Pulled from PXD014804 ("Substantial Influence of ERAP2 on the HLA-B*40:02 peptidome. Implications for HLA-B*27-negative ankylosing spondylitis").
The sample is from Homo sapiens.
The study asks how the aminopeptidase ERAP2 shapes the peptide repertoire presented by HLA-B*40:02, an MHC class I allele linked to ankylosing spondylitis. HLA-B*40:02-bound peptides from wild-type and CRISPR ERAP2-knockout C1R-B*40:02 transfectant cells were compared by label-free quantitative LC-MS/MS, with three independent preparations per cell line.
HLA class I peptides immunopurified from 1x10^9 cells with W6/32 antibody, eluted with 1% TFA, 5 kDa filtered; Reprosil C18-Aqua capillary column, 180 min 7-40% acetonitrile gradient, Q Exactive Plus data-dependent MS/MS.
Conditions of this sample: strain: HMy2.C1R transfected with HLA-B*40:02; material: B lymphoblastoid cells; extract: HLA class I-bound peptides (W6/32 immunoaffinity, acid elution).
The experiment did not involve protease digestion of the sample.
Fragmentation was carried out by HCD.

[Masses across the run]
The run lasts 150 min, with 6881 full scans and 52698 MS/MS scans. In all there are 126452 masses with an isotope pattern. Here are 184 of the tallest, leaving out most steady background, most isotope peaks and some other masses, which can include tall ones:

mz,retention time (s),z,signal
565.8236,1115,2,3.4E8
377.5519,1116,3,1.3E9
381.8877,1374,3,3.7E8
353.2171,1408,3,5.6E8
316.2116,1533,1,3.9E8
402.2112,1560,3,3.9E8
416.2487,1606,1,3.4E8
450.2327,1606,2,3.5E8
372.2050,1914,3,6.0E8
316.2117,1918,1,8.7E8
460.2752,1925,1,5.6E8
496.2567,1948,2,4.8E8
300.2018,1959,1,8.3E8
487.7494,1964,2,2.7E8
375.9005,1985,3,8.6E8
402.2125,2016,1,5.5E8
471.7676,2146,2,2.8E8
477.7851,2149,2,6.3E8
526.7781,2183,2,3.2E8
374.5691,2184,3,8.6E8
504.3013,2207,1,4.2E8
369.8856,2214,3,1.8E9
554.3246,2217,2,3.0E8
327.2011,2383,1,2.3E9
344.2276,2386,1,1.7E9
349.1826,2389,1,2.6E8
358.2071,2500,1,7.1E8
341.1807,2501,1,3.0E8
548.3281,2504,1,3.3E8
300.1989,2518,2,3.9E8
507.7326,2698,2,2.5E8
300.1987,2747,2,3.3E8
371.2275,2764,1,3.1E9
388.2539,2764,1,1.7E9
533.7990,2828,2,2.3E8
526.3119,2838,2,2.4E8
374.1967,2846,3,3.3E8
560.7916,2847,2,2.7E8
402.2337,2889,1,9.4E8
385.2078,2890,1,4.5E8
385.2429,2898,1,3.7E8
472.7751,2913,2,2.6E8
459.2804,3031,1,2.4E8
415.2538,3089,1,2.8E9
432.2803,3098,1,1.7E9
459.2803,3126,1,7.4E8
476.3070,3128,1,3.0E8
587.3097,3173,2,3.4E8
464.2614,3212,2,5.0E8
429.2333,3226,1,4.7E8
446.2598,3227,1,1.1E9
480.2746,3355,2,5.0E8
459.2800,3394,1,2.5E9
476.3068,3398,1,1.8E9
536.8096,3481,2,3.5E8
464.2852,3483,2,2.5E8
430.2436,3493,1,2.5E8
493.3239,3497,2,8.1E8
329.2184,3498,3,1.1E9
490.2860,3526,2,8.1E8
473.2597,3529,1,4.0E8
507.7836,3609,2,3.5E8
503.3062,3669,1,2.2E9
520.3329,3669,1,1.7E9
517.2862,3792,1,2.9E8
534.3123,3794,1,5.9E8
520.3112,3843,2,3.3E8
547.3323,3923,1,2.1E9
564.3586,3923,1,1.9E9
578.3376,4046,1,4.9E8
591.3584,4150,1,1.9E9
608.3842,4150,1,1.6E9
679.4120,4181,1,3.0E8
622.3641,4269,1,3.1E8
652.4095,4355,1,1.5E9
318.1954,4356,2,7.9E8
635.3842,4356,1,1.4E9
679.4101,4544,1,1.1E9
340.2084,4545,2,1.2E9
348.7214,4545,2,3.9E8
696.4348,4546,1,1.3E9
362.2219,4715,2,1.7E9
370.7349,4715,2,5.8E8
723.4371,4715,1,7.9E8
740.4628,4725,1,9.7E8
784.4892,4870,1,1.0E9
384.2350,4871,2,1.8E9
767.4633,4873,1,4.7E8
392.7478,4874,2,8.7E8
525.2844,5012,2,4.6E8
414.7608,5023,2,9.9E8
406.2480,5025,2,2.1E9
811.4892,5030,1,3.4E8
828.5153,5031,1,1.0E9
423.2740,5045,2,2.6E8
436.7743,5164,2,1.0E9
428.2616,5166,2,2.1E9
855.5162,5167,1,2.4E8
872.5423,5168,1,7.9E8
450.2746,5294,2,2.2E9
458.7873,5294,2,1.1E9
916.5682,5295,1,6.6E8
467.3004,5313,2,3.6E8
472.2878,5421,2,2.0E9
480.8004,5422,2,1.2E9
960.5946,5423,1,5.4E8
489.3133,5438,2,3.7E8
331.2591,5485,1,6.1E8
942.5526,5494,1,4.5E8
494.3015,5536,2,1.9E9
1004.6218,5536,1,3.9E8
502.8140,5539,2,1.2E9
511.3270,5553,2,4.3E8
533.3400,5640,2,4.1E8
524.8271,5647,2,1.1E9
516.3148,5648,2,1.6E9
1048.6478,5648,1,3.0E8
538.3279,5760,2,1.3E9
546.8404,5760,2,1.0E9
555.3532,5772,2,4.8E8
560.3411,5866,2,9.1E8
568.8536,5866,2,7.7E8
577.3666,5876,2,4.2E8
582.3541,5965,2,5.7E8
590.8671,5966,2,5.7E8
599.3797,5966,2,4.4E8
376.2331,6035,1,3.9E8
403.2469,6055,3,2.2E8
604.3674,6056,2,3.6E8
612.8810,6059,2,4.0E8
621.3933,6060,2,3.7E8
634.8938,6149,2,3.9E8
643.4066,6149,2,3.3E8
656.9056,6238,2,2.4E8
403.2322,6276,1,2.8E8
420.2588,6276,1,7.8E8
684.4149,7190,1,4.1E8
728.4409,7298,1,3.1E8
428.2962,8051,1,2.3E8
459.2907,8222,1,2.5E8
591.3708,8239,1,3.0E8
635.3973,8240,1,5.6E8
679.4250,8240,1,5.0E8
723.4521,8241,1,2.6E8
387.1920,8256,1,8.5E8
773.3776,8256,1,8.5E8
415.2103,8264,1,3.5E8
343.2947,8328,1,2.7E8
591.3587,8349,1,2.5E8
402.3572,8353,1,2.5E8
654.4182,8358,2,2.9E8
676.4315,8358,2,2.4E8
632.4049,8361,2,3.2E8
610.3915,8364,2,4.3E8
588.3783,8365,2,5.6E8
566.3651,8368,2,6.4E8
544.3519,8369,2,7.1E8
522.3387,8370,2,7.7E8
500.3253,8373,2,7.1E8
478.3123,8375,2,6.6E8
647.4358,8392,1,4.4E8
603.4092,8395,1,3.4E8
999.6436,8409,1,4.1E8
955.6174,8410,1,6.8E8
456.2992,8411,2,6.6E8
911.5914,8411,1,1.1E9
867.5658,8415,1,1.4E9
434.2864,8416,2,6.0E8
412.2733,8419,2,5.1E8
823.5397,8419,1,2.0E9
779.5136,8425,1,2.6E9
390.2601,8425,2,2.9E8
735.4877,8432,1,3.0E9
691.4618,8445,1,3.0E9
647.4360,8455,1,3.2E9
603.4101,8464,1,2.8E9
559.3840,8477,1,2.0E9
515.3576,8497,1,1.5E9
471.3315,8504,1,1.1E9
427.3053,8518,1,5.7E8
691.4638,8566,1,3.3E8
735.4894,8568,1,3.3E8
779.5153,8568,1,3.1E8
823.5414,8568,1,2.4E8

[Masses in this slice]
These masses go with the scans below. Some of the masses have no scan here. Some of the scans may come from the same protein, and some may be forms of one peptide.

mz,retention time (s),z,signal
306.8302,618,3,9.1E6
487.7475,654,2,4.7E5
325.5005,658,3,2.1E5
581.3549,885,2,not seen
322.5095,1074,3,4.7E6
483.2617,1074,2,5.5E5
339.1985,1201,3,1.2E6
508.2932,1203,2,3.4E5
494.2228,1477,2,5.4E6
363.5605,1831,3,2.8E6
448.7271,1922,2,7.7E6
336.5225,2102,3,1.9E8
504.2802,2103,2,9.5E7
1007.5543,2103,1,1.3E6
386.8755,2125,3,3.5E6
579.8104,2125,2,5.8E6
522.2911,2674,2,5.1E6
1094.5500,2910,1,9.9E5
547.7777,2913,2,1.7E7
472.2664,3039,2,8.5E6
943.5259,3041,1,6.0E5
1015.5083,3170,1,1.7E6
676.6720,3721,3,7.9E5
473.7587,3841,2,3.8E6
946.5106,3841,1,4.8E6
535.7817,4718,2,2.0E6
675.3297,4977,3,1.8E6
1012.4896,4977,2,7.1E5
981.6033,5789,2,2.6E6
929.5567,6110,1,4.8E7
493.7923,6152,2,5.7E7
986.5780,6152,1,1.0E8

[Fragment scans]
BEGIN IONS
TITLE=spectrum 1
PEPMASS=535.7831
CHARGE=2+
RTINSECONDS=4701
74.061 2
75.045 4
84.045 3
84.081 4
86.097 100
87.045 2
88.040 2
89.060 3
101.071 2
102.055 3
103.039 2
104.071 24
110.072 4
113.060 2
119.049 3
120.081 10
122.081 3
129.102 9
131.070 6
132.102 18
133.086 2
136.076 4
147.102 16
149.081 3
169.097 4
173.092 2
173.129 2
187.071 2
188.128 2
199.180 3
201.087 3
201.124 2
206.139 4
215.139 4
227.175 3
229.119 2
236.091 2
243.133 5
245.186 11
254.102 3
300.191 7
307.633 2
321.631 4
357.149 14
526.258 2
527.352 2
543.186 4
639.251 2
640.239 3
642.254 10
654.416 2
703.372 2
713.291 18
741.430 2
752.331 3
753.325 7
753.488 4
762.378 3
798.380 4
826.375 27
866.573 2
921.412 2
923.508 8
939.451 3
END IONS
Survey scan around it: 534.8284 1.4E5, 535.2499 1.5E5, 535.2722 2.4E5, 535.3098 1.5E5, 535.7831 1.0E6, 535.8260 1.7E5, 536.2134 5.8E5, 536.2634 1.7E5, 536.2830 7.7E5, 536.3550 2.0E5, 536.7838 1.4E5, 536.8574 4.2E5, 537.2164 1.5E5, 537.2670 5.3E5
Annotation:
132.102  y1
245.186  y2
543.186  b4
642.254  b5
321.631  b5++
713.291  b6
357.149  b6++
826.375  b7
939.451  b8
227.175  y2-H2O
762.378  b7-CH4SO
798.380  a7
84.045  Imm-E-H2O
86.097  Imm-L/I
102.055  Imm-E
110.072  Imm-H
Peptide candidates: {"HEEM[+15.9949]VALLL": "highly likely, 95%"}
Protein: Ankyrin repeat domain-containing protein 17 (ANKRD17, O75179) (or a close relative)

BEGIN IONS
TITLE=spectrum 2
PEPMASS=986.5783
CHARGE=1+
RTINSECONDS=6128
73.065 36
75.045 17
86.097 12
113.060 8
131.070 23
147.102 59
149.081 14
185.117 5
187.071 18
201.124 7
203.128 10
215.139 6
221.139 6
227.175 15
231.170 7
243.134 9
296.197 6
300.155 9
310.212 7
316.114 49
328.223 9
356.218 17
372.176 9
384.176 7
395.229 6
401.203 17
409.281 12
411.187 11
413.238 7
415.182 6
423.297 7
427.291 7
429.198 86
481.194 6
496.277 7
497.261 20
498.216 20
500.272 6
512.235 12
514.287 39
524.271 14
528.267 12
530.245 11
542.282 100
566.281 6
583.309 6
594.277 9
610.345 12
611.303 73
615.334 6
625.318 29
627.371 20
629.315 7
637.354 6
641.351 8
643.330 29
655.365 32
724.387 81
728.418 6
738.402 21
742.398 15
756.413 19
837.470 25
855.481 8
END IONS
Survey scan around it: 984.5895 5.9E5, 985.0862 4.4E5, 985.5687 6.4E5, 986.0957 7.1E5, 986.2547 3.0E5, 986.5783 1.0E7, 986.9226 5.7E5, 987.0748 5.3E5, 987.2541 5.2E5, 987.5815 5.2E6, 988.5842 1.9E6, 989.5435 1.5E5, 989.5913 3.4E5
Annotation:
231.170  y2
187.071  b2
316.114  b3
429.198  b4
542.282  b5
655.365  b6
756.413  b7
855.481  b8
427.291  y4-H2O
411.187  b4-H2O
524.271  b5-H2O
637.354  b6-H2O
738.402  b7-H2O
837.470  b8-H2O
401.203  a4
514.287  a5
627.371  a6
728.418  a7
310.212  int. LIT-H2O
328.223  int. LIT
356.218  int. EIL
372.176  int. EEI
86.097  Imm-L/I
Peptide candidates: {"GEEILITVL": "almost certain, 99%"}
Protein: Eukaryotic translation initiation factor 5A-1 (EIF5A, P63241) (or a close relative)

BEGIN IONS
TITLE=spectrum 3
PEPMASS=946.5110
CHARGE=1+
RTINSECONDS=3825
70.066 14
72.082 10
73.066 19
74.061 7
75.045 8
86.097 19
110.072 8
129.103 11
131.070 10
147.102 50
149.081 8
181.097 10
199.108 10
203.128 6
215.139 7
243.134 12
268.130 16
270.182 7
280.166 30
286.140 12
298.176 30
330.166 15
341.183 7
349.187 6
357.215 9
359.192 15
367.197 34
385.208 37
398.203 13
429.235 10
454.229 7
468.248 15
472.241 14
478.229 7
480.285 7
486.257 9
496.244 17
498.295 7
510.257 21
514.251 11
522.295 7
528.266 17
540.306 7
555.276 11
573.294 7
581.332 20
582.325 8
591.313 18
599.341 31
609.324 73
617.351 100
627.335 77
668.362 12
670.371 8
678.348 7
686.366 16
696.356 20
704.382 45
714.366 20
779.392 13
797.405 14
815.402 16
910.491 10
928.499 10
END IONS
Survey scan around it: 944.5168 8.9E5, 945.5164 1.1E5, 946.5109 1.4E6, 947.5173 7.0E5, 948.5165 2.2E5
Annotation:
617.351  y6
704.382  y7
243.134  b2
330.166  b3
528.266  b5
627.335  b6
714.366  b7
599.341  y6-H2O
686.366  y7-H2O
510.257  b5-H2O
609.324  b6-H2O
696.356  b7-H2O
797.405  b8-H2O
215.139  a2
928.499  p-H2O
181.097  int. PT-H2O
199.108  int. PT
268.130  int. SPT-H2O
280.166  int. PTV-H2O
286.140  int. SPT
298.176  int. PTV
385.208  int. SPTV
486.257  int. PTVST
70.066  Imm-P
72.082  Imm-V
74.061  Imm-T
86.097  Imm-L/I
Peptide candidates: {"LESPTVSTL": "almost certain, 99%"}
Protein: Pyrroline-5-carboxylate reductase 2 (PYCR2, Q96C36)

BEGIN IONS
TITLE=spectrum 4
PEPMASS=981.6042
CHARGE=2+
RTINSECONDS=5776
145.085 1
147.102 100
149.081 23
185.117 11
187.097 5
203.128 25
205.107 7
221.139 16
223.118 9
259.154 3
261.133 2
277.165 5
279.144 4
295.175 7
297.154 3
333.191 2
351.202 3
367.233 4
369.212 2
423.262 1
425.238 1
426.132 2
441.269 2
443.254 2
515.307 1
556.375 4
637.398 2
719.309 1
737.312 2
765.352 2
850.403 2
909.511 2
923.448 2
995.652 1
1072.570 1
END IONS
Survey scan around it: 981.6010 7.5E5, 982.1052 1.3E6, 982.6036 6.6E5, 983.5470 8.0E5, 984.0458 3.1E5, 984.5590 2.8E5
Annotation: none
Peptide candidates: none found

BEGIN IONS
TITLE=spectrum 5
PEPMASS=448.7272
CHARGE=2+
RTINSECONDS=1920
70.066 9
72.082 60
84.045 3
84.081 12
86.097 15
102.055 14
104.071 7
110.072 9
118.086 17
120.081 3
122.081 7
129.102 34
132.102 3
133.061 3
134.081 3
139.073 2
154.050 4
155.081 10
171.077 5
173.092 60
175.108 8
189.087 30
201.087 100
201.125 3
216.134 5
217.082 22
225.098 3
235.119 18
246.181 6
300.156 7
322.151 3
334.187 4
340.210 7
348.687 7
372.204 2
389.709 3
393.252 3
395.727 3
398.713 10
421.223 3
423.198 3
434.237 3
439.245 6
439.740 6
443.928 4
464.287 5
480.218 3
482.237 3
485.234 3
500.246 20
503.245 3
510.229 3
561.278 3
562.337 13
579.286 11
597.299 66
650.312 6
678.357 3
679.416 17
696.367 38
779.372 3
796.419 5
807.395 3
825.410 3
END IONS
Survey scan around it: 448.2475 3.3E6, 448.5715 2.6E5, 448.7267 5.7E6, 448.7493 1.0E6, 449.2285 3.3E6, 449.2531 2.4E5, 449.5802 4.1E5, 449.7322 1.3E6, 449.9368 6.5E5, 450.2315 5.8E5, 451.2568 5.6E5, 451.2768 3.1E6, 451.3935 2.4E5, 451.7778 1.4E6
Annotation:
118.086  y1
175.108  y2
500.246  y5
597.299  y6
696.367  y7
348.687  y7++
825.410  y8
201.087  b2
300.156  b3
779.372  b8
482.237  y5-H2O
579.286  y6-H2O
678.357  y7-H2O
807.395  y8-H2O
173.092  a2
171.077  int. ST-H2O
189.087  int. ST
225.098  int. HS
235.119  int. PH
322.151  int. PHS
334.187  int. VPH
423.198  int. PHST
480.218  int. PHSTG
70.066  Imm-P
72.082  Imm-V
84.045  Imm-E-H2O
102.055  Imm-E
110.072  Imm-H
Peptide candidates: {"AEVPHSTGV": "almost certain, 99%"}
Protein: Vacuolar protein sorting-associated protein VTA1 homolog (VTA1, Q9NP79)

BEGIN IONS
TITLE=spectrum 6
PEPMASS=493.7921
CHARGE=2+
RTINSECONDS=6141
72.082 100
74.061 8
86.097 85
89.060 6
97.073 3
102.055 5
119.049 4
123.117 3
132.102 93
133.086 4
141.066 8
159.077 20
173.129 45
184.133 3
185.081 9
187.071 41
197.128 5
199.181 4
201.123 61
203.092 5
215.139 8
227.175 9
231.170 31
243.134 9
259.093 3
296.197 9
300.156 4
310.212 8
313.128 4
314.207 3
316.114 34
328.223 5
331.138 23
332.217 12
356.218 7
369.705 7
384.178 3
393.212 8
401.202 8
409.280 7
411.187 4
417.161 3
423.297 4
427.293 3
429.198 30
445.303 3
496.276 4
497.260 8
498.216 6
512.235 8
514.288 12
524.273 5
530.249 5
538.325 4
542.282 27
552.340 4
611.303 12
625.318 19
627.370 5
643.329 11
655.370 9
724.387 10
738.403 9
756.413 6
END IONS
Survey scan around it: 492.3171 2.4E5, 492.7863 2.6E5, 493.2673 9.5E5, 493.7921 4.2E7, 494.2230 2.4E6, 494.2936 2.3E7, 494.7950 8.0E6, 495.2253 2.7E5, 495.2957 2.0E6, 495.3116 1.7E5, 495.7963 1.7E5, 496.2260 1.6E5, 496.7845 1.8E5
The same neutral mass as scan 2, in a different charge state and at about the same time. Recurring here: that scan's b2, b3, b4, b5, b6, b7 and y2.
Annotation:
132.102  y1
231.170  y2
332.217  y3
445.303  y4
187.071  b2
316.114  b3
429.198  b4
542.282  b5
655.370  b6
756.413  b7
314.207  y3-H2O
427.293  y4-H2O
411.187  b4-H2O
524.273  b5-H2O
738.403  b7-H2O
159.077  a2
401.202  a4
514.288  a5
627.370  a6
173.129  int. TV-CO
197.128  int. IT-H2O
199.181  int. IL-CO
201.123  int. TV
215.139  int. IT
227.175  int. IL
243.134  int. EI
259.093  int. EE
310.212  int. LIT-H2O
328.223  int. LIT
356.218  int. EIL
72.082  Imm-V
74.061  Imm-T
86.097  Imm-L/I
102.055  Imm-E
Peptide candidates: {"GEEILITVL": "almost certain, 99%"}
Protein: Eukaryotic translation initiation factor 5A-1 (EIF5A, P63241) (or a close relative)

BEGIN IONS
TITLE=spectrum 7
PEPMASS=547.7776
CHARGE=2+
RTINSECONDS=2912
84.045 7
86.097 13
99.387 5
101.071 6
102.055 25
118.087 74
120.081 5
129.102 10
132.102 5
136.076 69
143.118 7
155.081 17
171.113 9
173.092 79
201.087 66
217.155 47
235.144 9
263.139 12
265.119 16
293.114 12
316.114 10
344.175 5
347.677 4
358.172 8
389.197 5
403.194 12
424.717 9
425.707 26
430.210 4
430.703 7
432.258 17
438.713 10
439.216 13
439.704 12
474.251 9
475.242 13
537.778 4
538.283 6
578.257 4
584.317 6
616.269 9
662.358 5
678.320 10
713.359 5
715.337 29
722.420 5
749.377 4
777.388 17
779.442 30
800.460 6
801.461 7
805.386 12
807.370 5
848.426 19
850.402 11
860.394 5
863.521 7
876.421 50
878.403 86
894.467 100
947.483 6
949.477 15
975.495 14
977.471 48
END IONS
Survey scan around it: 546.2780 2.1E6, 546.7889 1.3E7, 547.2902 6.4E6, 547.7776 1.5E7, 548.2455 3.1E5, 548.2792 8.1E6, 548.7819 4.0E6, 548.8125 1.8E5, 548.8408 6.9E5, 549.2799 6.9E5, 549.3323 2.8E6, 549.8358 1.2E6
Annotation:
118.087  y1
217.155  y2
722.420  y6
779.442  y7
894.467  y8
201.087  b2
316.114  b3
616.269  b6
715.337  b7
358.172  b7++
878.403  b8
439.704  b8++
977.471  b9
860.394  b8-H2O
430.703  b8-H2O++
173.092  a2
850.402  a8
949.477  a9
235.144  int. VY-CO
263.139  int. VY
84.045  Imm-E-H2O
102.055  Imm-E
136.076  Imm-Y
Peptide candidates: {"AEDGSRVYVV": "almost certain, 99%"}
Protein: TraB domain-containing protein (TRABD, Q9H4I3)
Probably mixed in: YEERVQAVV (2+, m/z 546.79): b2 293.114, b4 578.257, y7 800.460, b6 805.386, b7 876.421, b8 975.495

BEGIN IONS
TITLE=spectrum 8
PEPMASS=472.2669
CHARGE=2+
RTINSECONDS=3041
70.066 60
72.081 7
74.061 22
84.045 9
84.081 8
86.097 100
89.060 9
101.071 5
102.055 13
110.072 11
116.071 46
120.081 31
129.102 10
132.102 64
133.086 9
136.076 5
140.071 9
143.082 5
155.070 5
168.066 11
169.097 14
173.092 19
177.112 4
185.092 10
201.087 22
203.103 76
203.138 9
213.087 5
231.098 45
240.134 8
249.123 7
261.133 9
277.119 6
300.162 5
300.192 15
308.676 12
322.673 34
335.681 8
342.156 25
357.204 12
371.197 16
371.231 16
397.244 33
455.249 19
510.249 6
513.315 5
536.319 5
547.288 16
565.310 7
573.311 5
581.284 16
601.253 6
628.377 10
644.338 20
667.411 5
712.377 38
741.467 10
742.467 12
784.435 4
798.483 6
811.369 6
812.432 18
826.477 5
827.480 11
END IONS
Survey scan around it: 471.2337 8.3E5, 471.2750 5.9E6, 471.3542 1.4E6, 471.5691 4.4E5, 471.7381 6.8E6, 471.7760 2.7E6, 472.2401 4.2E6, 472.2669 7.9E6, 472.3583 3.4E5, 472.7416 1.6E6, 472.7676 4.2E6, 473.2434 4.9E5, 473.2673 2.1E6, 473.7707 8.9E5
Annotation:
132.102  y1
203.138  y2
300.192  y3
397.244  y4
667.411  y7
277.119  b2
547.288  b5
644.338  b6
322.673  b6++
371.197  b7++
812.432  b8
249.123  a2
784.435  a8
143.082  int. AA
169.097  int. AP
240.134  int. AAP
70.066  Imm-P
84.045  Imm-E-H2O
84.081  Imm-K-NH3
86.097  Imm-L/I
102.055  Imm-E
120.081  Imm-F
Peptide candidates: {"FEKAAPPAL": "almost certain, 98%"}
Protein: Mediator of RNA polymerase II transcription subunit 25 (MED25, Q71SY5)
Probably mixed in: TEFGHPAAI (2+, m/z 471.74): b2 231.098, y4 371.231, y6 565.310, y7 712.377, b8 811.369

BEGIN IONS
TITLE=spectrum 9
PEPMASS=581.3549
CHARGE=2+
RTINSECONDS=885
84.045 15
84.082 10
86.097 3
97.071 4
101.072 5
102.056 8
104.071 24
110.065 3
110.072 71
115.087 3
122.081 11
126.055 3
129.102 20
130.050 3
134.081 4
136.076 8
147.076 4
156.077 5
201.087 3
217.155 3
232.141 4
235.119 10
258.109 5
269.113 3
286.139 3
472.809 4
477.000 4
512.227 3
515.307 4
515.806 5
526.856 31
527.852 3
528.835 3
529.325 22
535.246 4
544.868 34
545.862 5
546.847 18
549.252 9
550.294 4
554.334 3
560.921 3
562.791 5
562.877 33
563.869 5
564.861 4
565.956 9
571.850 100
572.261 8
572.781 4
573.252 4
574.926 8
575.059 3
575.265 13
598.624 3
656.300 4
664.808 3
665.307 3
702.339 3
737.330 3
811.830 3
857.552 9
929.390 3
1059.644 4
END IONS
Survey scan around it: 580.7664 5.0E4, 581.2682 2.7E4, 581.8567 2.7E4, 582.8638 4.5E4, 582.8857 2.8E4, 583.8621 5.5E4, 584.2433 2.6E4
Annotation: none
Peptide candidates: unknown

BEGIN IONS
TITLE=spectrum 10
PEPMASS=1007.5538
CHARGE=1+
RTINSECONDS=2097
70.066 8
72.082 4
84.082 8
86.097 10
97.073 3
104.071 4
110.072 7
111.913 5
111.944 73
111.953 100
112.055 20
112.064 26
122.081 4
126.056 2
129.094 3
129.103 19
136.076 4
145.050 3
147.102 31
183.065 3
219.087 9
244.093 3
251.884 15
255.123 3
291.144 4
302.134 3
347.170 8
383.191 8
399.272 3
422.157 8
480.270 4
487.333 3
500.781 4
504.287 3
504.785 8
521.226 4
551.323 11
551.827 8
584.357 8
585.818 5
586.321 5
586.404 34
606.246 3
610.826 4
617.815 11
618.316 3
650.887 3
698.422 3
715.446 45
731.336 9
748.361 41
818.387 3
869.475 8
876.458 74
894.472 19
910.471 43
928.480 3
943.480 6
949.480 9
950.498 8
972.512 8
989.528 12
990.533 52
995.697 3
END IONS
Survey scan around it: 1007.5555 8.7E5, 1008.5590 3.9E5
Annotation:
487.333  y4
586.404  y5
715.446  y6
422.157  b3
521.226  b4
748.361  b6
876.458  b7
698.422  y6-NH3
731.336  b6-NH3
989.528  p-H2O
990.533  p-NH3
72.082  Imm-V
84.082  Imm-K-NH3
86.097  Imm-L/I
136.076  Imm-Y
Peptide candidates: {"YEEVARKL": "almost certain, 99%"}
Protein: Tropomyosin alpha-4 chain (TPM4, P67936) (or a close relative)

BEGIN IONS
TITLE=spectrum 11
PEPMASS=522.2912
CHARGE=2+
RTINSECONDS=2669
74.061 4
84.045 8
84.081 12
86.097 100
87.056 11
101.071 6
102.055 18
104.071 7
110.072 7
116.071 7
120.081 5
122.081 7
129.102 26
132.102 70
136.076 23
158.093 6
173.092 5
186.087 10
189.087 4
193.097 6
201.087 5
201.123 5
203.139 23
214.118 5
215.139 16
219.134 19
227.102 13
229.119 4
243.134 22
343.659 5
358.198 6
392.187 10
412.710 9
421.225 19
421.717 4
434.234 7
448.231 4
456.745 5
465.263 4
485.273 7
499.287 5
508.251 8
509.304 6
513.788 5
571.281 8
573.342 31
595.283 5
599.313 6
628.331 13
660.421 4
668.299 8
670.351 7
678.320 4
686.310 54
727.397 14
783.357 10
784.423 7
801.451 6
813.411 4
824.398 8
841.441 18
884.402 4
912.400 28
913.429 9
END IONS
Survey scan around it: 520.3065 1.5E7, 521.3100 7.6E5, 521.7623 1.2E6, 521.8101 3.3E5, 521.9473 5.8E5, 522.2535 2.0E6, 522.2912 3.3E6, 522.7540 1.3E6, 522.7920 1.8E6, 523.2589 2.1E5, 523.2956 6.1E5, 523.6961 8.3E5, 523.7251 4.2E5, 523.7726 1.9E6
Annotation:
132.102  y1
203.139  y2
801.451  y8
243.134  b2
499.287  b5
628.331  b6
727.397  b7
841.441  b8
421.225  b8++
456.745  b9++
784.423  y8-NH3
412.710  b8-NH3++
448.231  b9-NH3++
215.139  a2
158.093  int. NA-CO
173.092  int. AE-CO
186.087  int. NA
201.087  int. AE
201.123  int. EV-CO
214.118  int. VN
229.119  int. EV
84.045  Imm-E-H2O
84.081  Imm-K-NH3
86.097  Imm-L/I
87.056  Imm-N
102.055  Imm-E
Peptide candidates: {"LEKGAEVNAL": "almost certain, 99%"}
Protein: Ankyrin repeat and SOCS box protein 8 (ASB8, Q9H765)

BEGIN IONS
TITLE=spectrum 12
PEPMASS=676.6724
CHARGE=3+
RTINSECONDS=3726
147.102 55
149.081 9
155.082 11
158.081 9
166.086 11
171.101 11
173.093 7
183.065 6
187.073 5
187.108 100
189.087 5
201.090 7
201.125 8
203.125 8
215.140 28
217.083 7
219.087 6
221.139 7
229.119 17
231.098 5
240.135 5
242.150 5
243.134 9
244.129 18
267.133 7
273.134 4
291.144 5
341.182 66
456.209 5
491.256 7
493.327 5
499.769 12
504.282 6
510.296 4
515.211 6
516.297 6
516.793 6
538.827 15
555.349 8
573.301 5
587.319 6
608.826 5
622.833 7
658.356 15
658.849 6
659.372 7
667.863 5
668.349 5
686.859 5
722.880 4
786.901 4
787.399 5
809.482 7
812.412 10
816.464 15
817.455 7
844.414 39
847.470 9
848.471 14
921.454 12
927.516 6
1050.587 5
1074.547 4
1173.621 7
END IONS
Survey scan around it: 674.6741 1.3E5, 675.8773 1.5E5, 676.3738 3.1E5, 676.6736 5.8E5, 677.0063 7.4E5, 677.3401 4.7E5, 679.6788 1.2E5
Annotation:
187.108  y2
244.129  y3
341.182  y4
456.209  y5
1074.547  b9
1173.621  b10
587.319  b10++
622.833  b11++
658.356  b12++
686.859  b13++
786.901  b15++
844.414  b16++
921.454  b18++
242.150  int. AVA
787.399  b15++ isotope
Peptide candidates: {"SARM[+15.9949]KLNWAVAAGAEDPGPA": "highly likely, 90%"}
Protein: Adhesion G protein-coupled receptor E5 (ADGRE5, P48960)

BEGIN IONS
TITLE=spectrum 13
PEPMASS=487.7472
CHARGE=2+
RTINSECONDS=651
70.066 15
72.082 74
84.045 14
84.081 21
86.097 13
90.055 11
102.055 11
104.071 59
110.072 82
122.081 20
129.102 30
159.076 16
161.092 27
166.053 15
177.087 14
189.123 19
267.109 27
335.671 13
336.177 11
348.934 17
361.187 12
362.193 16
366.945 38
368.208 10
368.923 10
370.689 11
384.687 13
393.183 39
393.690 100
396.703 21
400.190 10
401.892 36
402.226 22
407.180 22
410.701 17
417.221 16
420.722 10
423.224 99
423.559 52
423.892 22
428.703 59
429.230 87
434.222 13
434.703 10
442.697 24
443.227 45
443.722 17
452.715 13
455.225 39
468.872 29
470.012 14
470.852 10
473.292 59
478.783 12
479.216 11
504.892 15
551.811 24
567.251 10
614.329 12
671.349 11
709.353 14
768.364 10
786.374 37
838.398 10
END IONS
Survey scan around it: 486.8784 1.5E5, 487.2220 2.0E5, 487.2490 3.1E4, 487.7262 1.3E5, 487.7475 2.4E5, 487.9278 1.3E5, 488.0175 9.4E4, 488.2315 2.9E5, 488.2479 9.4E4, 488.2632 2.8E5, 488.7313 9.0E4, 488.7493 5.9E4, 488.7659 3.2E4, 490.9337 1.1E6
Annotation:
90.055  y1
189.123  y2
614.329  b5
671.349  b6
336.177  b6++
786.374  b7
393.690  b7++
443.227  b8++
768.364  b7-H2O
384.687  b7-H2O++
434.222  b8-H2O++
434.703  b8-NH3++
72.082  Imm-V
84.045  Imm-E-H2O
84.081  Imm-K-NH3
102.055  Imm-E
Peptide candidates: {"REKAEGDVA": "highly likely, 95%"}
Protein: Tropomyosin alpha-4 chain (TPM4, P67936)

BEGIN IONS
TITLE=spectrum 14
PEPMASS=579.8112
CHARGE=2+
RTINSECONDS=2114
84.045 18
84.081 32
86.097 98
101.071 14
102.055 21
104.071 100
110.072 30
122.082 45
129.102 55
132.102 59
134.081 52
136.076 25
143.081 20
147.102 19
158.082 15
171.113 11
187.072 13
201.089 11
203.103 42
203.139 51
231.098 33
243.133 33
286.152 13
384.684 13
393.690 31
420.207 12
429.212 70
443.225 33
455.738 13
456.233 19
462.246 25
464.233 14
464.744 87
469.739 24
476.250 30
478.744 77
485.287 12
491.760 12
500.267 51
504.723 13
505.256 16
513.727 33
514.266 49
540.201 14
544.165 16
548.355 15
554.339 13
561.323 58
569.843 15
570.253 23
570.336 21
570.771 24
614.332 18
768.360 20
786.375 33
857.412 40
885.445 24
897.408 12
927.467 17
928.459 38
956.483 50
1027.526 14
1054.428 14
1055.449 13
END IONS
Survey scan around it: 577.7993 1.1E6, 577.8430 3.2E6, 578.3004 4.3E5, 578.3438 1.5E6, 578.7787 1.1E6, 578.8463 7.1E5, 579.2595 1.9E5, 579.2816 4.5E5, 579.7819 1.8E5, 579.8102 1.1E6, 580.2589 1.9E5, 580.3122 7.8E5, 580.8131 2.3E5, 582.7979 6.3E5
Compared with scan 13, this peptide measures about 184.13 Da heavier. The peaks in common include scan 13's b5, b7, b7++ and b8++.
Annotation:
132.102  y1
203.139  y2
286.152  b2
485.287  b4
614.332  b5
786.375  b7
393.690  b7++
885.445  b8
443.225  b8++
956.483  b9
478.744  b9++
1027.526  b10
514.266  b10++
768.360  b7-H2O
384.684  b7-H2O++
469.739  b9-H2O++
505.256  b10-H2O++
84.045  Imm-E-H2O
84.081  Imm-K-NH3
86.097  Imm-L/I
102.055  Imm-E
Peptide candidates: {"REKAEGDVAAL": "almost certain, 99%"}
Protein: Tropomyosin alpha-4 chain (TPM4, P67936)

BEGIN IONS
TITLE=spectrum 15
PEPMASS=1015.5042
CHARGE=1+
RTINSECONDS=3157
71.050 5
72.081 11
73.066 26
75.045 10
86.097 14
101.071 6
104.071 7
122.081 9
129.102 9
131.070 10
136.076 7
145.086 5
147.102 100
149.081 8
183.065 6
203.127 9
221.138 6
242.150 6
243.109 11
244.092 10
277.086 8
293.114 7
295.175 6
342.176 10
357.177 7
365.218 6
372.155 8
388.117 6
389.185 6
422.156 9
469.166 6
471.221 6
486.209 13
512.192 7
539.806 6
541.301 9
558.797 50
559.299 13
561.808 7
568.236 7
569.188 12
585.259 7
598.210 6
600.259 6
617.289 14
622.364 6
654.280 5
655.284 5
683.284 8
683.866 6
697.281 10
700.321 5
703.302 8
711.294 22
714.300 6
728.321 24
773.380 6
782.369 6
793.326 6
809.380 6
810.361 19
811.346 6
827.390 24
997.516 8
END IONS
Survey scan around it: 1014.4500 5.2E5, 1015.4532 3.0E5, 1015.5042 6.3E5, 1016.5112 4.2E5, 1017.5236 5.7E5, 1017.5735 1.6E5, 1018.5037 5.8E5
Annotation:
773.380  y8
357.177  b3
600.259  b6
728.321  b7
827.390  b8
711.294  b7-NH3
809.380  b8-H2O
810.361  b8-NH3
700.321  a7
72.081  Imm-V
86.097  Imm-L/I
101.071  Imm-Q
Peptide candidates: {"IENEGGQVGL": "almost certain, 99%"}
Protein: Adhesion G protein-coupled receptor E5 (ADGRE5, P48960)

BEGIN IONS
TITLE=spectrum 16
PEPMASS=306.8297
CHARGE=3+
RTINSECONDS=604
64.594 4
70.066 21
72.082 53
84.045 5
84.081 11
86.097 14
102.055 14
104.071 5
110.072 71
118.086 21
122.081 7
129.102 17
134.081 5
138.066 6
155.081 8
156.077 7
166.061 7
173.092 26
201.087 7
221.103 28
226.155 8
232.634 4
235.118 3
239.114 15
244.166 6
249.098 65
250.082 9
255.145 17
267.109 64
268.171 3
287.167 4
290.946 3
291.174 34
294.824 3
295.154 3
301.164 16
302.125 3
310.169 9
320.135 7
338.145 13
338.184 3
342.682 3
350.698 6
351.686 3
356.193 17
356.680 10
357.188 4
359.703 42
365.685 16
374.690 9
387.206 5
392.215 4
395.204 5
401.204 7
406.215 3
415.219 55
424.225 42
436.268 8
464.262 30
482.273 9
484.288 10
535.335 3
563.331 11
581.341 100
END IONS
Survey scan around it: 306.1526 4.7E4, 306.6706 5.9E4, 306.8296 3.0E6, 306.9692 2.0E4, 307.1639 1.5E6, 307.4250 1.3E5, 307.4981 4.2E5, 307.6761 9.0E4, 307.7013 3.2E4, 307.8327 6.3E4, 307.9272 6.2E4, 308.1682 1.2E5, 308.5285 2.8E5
Annotation:
118.086  y1
359.703  y6++
424.225  y7++
201.087  b2
357.188  b3
301.164  b5++
365.685  b6++
401.204  b7++
350.698  y6-H2O++
415.219  y7-H2O++
356.680  b6-H2O++
173.092  a2
72.082  Imm-V
84.045  Imm-E-H2O
86.097  Imm-L/I
102.055  Imm-E
Peptide candidates: {"AERMIEAV": "more likely than not, 80%"}
Protein: Anoctamin-6 (ANO6, Q4KMQ2), if the peptide is right

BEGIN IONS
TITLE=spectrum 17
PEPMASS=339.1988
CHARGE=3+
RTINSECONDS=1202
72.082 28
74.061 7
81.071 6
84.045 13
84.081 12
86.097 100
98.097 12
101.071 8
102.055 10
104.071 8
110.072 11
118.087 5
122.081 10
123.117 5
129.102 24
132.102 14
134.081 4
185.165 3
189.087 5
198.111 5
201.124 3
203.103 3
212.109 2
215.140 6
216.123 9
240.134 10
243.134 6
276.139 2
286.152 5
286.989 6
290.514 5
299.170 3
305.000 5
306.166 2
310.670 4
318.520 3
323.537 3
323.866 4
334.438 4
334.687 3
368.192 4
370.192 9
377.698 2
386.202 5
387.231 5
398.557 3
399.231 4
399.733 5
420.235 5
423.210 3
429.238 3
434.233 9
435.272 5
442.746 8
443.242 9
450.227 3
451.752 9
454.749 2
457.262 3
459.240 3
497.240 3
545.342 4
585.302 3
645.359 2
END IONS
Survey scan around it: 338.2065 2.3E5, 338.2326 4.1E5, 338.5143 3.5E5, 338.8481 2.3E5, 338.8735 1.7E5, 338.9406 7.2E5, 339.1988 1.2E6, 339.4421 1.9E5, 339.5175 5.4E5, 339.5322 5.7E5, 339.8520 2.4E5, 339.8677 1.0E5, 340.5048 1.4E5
Annotation:
132.102  y1
645.359  y5
387.231  y6++
451.752  y7++
243.134  b2
442.746  b7++
443.242  y7-NH3++
434.233  b7-NH3++
215.140  a2
368.192  int. EKQ-H2O
386.202  int. EKQ
84.045  Imm-E-H2O
84.081  Imm-K-NH3
86.097  Imm-L/I
101.071  Imm-Q
102.055  Imm-E
Peptide candidates: {"LEKQEKQL": "more likely than not, 80%"}
Protein: Charged multivesicular body protein 2b (CHMP2B, Q9UQN3), if the peptide is right

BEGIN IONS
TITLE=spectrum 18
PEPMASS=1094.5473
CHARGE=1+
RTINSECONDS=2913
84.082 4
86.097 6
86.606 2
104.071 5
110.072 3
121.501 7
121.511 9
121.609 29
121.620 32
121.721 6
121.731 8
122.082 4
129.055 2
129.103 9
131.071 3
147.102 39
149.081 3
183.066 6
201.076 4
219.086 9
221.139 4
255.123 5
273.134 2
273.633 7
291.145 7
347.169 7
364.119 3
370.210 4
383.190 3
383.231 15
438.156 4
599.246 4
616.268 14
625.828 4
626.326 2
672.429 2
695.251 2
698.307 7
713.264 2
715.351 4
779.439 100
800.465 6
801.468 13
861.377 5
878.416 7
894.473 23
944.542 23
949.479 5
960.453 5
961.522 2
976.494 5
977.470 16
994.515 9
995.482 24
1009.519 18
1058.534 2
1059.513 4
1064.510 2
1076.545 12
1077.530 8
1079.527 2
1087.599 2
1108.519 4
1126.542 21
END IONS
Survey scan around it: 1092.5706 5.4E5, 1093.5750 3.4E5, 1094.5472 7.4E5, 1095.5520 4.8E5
Same neutral mass as scan 7, at another charge and at about the same time. Recurring here: scan 7's b6, b8, b9, y7 and y8.
Annotation:
779.439  y7
894.473  y8
616.268  b6
878.416  b8
977.470  b9
599.246  b6-NH3
698.307  b7-NH3
861.377  b8-NH3
960.453  b9-NH3
949.479  a9
1076.545  p-H2O
1077.530  p-NH3
Peptide candidates: {"AEDGSRVYVV": "almost certain, 99%"}
Protein: TraB domain-containing protein (TRABD, Q9H4I3)

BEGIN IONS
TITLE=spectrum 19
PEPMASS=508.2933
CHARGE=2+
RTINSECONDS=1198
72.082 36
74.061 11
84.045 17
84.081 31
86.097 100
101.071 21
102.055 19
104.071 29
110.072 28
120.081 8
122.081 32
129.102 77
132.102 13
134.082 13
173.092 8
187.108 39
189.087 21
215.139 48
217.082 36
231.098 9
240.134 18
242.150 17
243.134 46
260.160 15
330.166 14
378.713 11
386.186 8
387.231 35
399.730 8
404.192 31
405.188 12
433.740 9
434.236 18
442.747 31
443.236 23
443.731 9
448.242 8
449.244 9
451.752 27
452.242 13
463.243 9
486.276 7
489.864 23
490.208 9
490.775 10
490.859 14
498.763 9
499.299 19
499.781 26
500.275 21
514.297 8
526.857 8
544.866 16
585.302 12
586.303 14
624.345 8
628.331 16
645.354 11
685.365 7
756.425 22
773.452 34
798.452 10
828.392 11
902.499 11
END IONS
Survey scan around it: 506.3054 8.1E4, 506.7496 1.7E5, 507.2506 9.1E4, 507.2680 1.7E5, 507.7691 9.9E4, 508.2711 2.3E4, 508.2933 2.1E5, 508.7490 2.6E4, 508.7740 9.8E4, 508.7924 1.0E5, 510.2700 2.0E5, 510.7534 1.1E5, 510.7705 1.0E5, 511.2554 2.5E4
Annotation:
132.102  y1
260.160  y2
645.354  y5
773.452  y6
387.231  y6++
902.499  y7
451.752  y7++
243.134  b2
628.331  b5
756.425  b6
378.713  b6++
442.747  b7++
242.150  y2-H2O
500.275  y4-NH3
443.236  y7-NH3++
433.740  b7-H2O++
434.236  b7-NH3++
215.139  a2
499.781  p-NH3++
514.297  int. KQEK
84.045  Imm-E-H2O
84.081  Imm-K-NH3
86.097  Imm-L/I
101.071  Imm-Q
102.055  Imm-E
Peptide candidates: {"LEKQEKQL": "almost certain, 99%"}
Protein: Charged multivesicular body protein 2b (CHMP2B, Q9UQN3)

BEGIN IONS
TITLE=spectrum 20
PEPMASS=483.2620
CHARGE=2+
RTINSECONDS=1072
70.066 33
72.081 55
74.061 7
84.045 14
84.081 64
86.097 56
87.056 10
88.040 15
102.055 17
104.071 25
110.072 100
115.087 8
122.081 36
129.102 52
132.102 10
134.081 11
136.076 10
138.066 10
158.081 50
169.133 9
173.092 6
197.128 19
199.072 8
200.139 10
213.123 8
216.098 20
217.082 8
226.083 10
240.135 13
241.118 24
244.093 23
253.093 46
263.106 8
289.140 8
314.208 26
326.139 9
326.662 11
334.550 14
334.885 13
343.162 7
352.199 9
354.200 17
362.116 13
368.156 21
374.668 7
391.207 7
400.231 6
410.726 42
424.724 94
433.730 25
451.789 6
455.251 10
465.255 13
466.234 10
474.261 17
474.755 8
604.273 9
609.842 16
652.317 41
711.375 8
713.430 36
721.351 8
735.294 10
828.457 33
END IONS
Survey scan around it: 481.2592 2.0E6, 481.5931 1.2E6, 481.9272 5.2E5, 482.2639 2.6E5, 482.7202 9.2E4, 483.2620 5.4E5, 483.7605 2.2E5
Annotation:
314.208  y3
713.430  y6
828.457  y7
253.093  b2
652.317  b5
326.662  b5++
424.724  b7++
474.261  p-H2O++
400.231  int. DKR
70.066  Imm-P
72.081  Imm-V
84.081  Imm-K-NH3
88.040  Imm-D
110.072  Imm-H
Peptide candidates: {"HDKRDPVV": "highly likely, 90%"}
Protein: Vacuolar protein sorting-associated protein VTA1 homolog (VTA1, Q9NP79)

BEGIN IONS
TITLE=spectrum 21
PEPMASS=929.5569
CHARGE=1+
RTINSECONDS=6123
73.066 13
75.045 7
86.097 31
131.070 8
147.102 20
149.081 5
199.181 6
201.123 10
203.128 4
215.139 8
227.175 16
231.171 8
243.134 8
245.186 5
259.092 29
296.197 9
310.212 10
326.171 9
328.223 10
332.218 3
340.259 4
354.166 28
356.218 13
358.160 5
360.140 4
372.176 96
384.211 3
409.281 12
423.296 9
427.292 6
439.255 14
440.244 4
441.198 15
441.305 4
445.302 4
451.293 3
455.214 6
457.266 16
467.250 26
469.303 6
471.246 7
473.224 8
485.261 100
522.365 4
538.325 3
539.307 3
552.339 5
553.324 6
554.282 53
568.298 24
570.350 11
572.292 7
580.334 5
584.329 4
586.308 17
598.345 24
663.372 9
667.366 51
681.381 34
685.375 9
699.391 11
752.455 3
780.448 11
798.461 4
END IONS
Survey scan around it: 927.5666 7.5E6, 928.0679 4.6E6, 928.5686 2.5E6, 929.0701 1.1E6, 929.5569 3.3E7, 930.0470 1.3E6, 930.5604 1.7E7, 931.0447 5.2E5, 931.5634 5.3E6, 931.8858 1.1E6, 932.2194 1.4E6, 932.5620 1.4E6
Against scan 6, this peptide measures about 57.02 Da lighter. Shared peaks include scan 6's y2, y3 and y4. Shifted by that mass: that scan's b3 to 259.092 (b2 here), b4 to 372.176 (b3 here), b5 to 485.261 (b4 here), b6 to 598.345 (b5 here), b7 to 699.391 (b6 here).
Annotation:
231.171  y2
332.218  y3
445.302  y4
259.092  b2
372.176  b3
485.261  b4
598.345  b5
699.391  b6
798.461  b7
427.292  y4-H2O
467.250  b4-H2O
580.334  b5-H2O
681.381  b6-H2O
780.448  b7-H2O
457.266  a4
570.350  a5
199.181  int. IL-CO
201.123  int. TV
215.139  int. IT
227.175  int. IL
243.134  int. EI
310.212  int. LIT-H2O
328.223  int. LIT
340.259  int. ILI
356.218  int. EIL
441.305  int. ILIT
469.303  int. EILI
86.097  Imm-L/I
Peptide candidates: {"EEILITVL": "more likely than not, 70%", "EIELLSIL": "less likely, 25%"}
Another sequence also explains some of the peaks.
Protein: Eukaryotic translation initiation factor 5A-1 (EIF5A, P63241) (or a close relative), if the peptide is right

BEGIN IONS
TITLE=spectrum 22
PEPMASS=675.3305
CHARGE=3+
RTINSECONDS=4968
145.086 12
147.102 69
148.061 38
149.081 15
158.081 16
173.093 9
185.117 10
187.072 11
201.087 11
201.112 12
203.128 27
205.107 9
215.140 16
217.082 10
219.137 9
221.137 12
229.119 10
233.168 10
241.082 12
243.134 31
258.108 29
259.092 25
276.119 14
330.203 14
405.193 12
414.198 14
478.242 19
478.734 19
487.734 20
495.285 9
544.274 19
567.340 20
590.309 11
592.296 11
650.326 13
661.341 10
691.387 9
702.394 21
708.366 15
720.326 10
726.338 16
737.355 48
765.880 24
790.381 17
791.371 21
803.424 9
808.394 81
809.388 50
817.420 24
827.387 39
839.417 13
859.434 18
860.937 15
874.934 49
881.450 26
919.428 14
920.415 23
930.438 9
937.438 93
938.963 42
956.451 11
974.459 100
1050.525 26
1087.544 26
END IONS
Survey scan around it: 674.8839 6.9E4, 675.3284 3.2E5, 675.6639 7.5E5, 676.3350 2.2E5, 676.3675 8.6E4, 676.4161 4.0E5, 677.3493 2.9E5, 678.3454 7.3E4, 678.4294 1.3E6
Annotation:
148.061  y1
276.119  y2
650.326  y5
737.355  y6
808.394  y7
937.438  y8
1050.525  y9
726.338  b6
827.387  b7
414.198  b7++
974.459  b8
487.734  b8++
1087.544  b9
544.274  b9++
765.880  b13++
839.417  b14++
874.934  b15++
938.963  b16++
258.108  y2-H2O
259.092  y2-NH3
720.326  y6-NH3
790.381  y7-H2O
791.371  y7-NH3
919.428  y8-H2O
920.415  y8-NH3
405.193  b7-H2O++
956.451  b8-H2O
173.093  int. EA-CO
201.087  int. EA
215.140  int. LE-CO
229.119  int. EV
243.134  int. LE
Peptide candidates: {"DPEREVTFLEASRFAQE": "almost certain, 99%"}
Protein: Ras-related protein Rab-4B (RAB4B, P61018)

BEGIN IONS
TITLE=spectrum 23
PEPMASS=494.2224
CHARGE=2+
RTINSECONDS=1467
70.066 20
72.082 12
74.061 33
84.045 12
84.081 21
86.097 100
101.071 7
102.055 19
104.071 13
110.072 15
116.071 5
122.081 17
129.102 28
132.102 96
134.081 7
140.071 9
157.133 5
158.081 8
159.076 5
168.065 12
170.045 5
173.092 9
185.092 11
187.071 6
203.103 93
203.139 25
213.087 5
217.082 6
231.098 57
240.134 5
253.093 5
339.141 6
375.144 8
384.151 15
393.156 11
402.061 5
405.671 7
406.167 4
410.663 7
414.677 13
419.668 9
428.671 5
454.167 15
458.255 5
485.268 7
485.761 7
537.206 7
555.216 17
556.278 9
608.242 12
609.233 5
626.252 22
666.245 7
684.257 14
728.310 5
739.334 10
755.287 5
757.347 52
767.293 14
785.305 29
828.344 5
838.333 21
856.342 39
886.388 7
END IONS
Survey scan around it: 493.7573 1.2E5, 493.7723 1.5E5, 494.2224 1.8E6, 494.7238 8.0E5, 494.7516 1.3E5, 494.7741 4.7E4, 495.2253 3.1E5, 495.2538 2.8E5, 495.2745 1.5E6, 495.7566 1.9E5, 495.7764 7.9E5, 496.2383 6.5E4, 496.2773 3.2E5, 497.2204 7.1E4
Annotation:
132.102  y1
203.139  y2
556.278  y5
757.347  y7
886.388  y8
231.098  b2
684.257  b6
785.305  b7
393.156  b7++
856.342  b8
428.671  b8++
739.334  y7-H2O
213.087  b2-H2O
666.245  b6-H2O
767.293  b7-H2O
384.151  b7-H2O++
838.333  b8-H2O
419.668  b8-H2O++
74.061  a1
203.103  a2
828.344  a8
173.092  int. TA
217.082  int. ES
253.093  int. HD
339.141  int. SNH
454.167  int. SNHD
84.045  Imm-E-H2O
86.097  Imm-L/I
102.055  Imm-E
110.072  Imm-H
Peptide candidates: {"TESNHDTAL": "almost certain, 99%"}
Protein: Ankyrin repeat domain-containing protein 17 (ANKRD17, O75179) (or a close relative)

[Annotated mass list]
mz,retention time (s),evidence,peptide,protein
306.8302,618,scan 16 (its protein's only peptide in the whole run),AERMIEAV (uncertain),"ANO6, if the peptide is right (rests on one peptide)"
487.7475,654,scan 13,REKAEGDVA,TPM4
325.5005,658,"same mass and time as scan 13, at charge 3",REKAEGDVA,TPM4
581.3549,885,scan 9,not assigned,-
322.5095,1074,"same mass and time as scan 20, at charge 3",HDKRDPVV,VTA1
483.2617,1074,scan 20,HDKRDPVV,VTA1
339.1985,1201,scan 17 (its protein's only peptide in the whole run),LEKQEKQL (uncertain),"CHMP2B, if the peptide is right (rests on one peptide)"
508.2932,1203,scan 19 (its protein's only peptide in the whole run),LEKQEKQL,CHMP2B (rests on one peptide)
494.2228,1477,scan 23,TESNHDTAL,ANKRD17 (or a close relative)
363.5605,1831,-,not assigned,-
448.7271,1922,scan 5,AEVPHSTGV,VTA1
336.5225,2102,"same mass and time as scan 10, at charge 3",YEEVARKL,TPM4 (or a close relative)
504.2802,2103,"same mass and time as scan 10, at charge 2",YEEVARKL,TPM4 (or a close relative)
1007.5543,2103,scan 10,YEEVARKL,TPM4 (or a close relative)
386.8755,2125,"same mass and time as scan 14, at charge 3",REKAEGDVAAL,TPM4
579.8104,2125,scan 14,REKAEGDVAAL,TPM4
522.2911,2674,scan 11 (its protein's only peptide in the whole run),LEKGAEVNAL,ASB8 (rests on one peptide)
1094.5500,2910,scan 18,AEDGSRVYVV,TRABD
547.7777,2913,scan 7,AEDGSRVYVV,TRABD
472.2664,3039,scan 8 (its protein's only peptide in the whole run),FEKAAPPAL,MED25 (rests on one peptide)
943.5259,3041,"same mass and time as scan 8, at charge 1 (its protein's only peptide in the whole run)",FEKAAPPAL,MED25 (rests on one peptide)
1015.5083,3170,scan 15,IENEGGQVGL,ADGRE5
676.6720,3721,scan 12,SARM[+15.9949]KLNWAVAAGAEDPGPA,ADGRE5
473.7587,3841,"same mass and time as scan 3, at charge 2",LESPTVSTL,PYCR2
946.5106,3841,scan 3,LESPTVSTL,PYCR2
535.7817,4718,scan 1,HEEM[+15.9949]VALLL,ANKRD17 (or a close relative)
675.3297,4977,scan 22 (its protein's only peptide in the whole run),DPEREVTFLEASRFAQE,RAB4B (rests on one peptide)
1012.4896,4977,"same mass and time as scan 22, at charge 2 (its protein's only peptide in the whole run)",DPEREVTFLEASRFAQE,RAB4B (rests on one peptide)
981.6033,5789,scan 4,not assigned,-
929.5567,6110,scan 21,EEILITVL (uncertain),"EIF5A (or a close relative), if the peptide is right"
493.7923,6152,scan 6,GEEILITVL,EIF5A (or a close relative)
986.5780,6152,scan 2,GEEILITVL,EIF5A (or a close relative)

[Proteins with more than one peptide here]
- Scans 1 and 23: 2 peptides of Ankyrin repeat domain-containing protein 17 (ANKRD17, O75179). These scans cover residues 512-520 and 1079-1087 of its 2603 residues. Each could also come from a close relative.
- Scans 5 and 20: 2 peptides of Vacuolar protein sorting-associated protein VTA1 homolog (VTA1, Q9NP79). These scans cover residues 27-34 and 226-234 of its 307 residues.
- Scans 10, 13 and 14: 3 peptides of Tropomyosin alpha-4 chain (TPM4, P67936). These scans cover residues 42-52 and 126-133 of its 248 residues. 1 of the peptides could also come from a close relative.
- Scans 12 and 15: 2 peptides of Adhesion G protein-coupled receptor E5 (ADGRE5, P48960). These scans cover residues 378-397 and 601-610 of its 835 residues.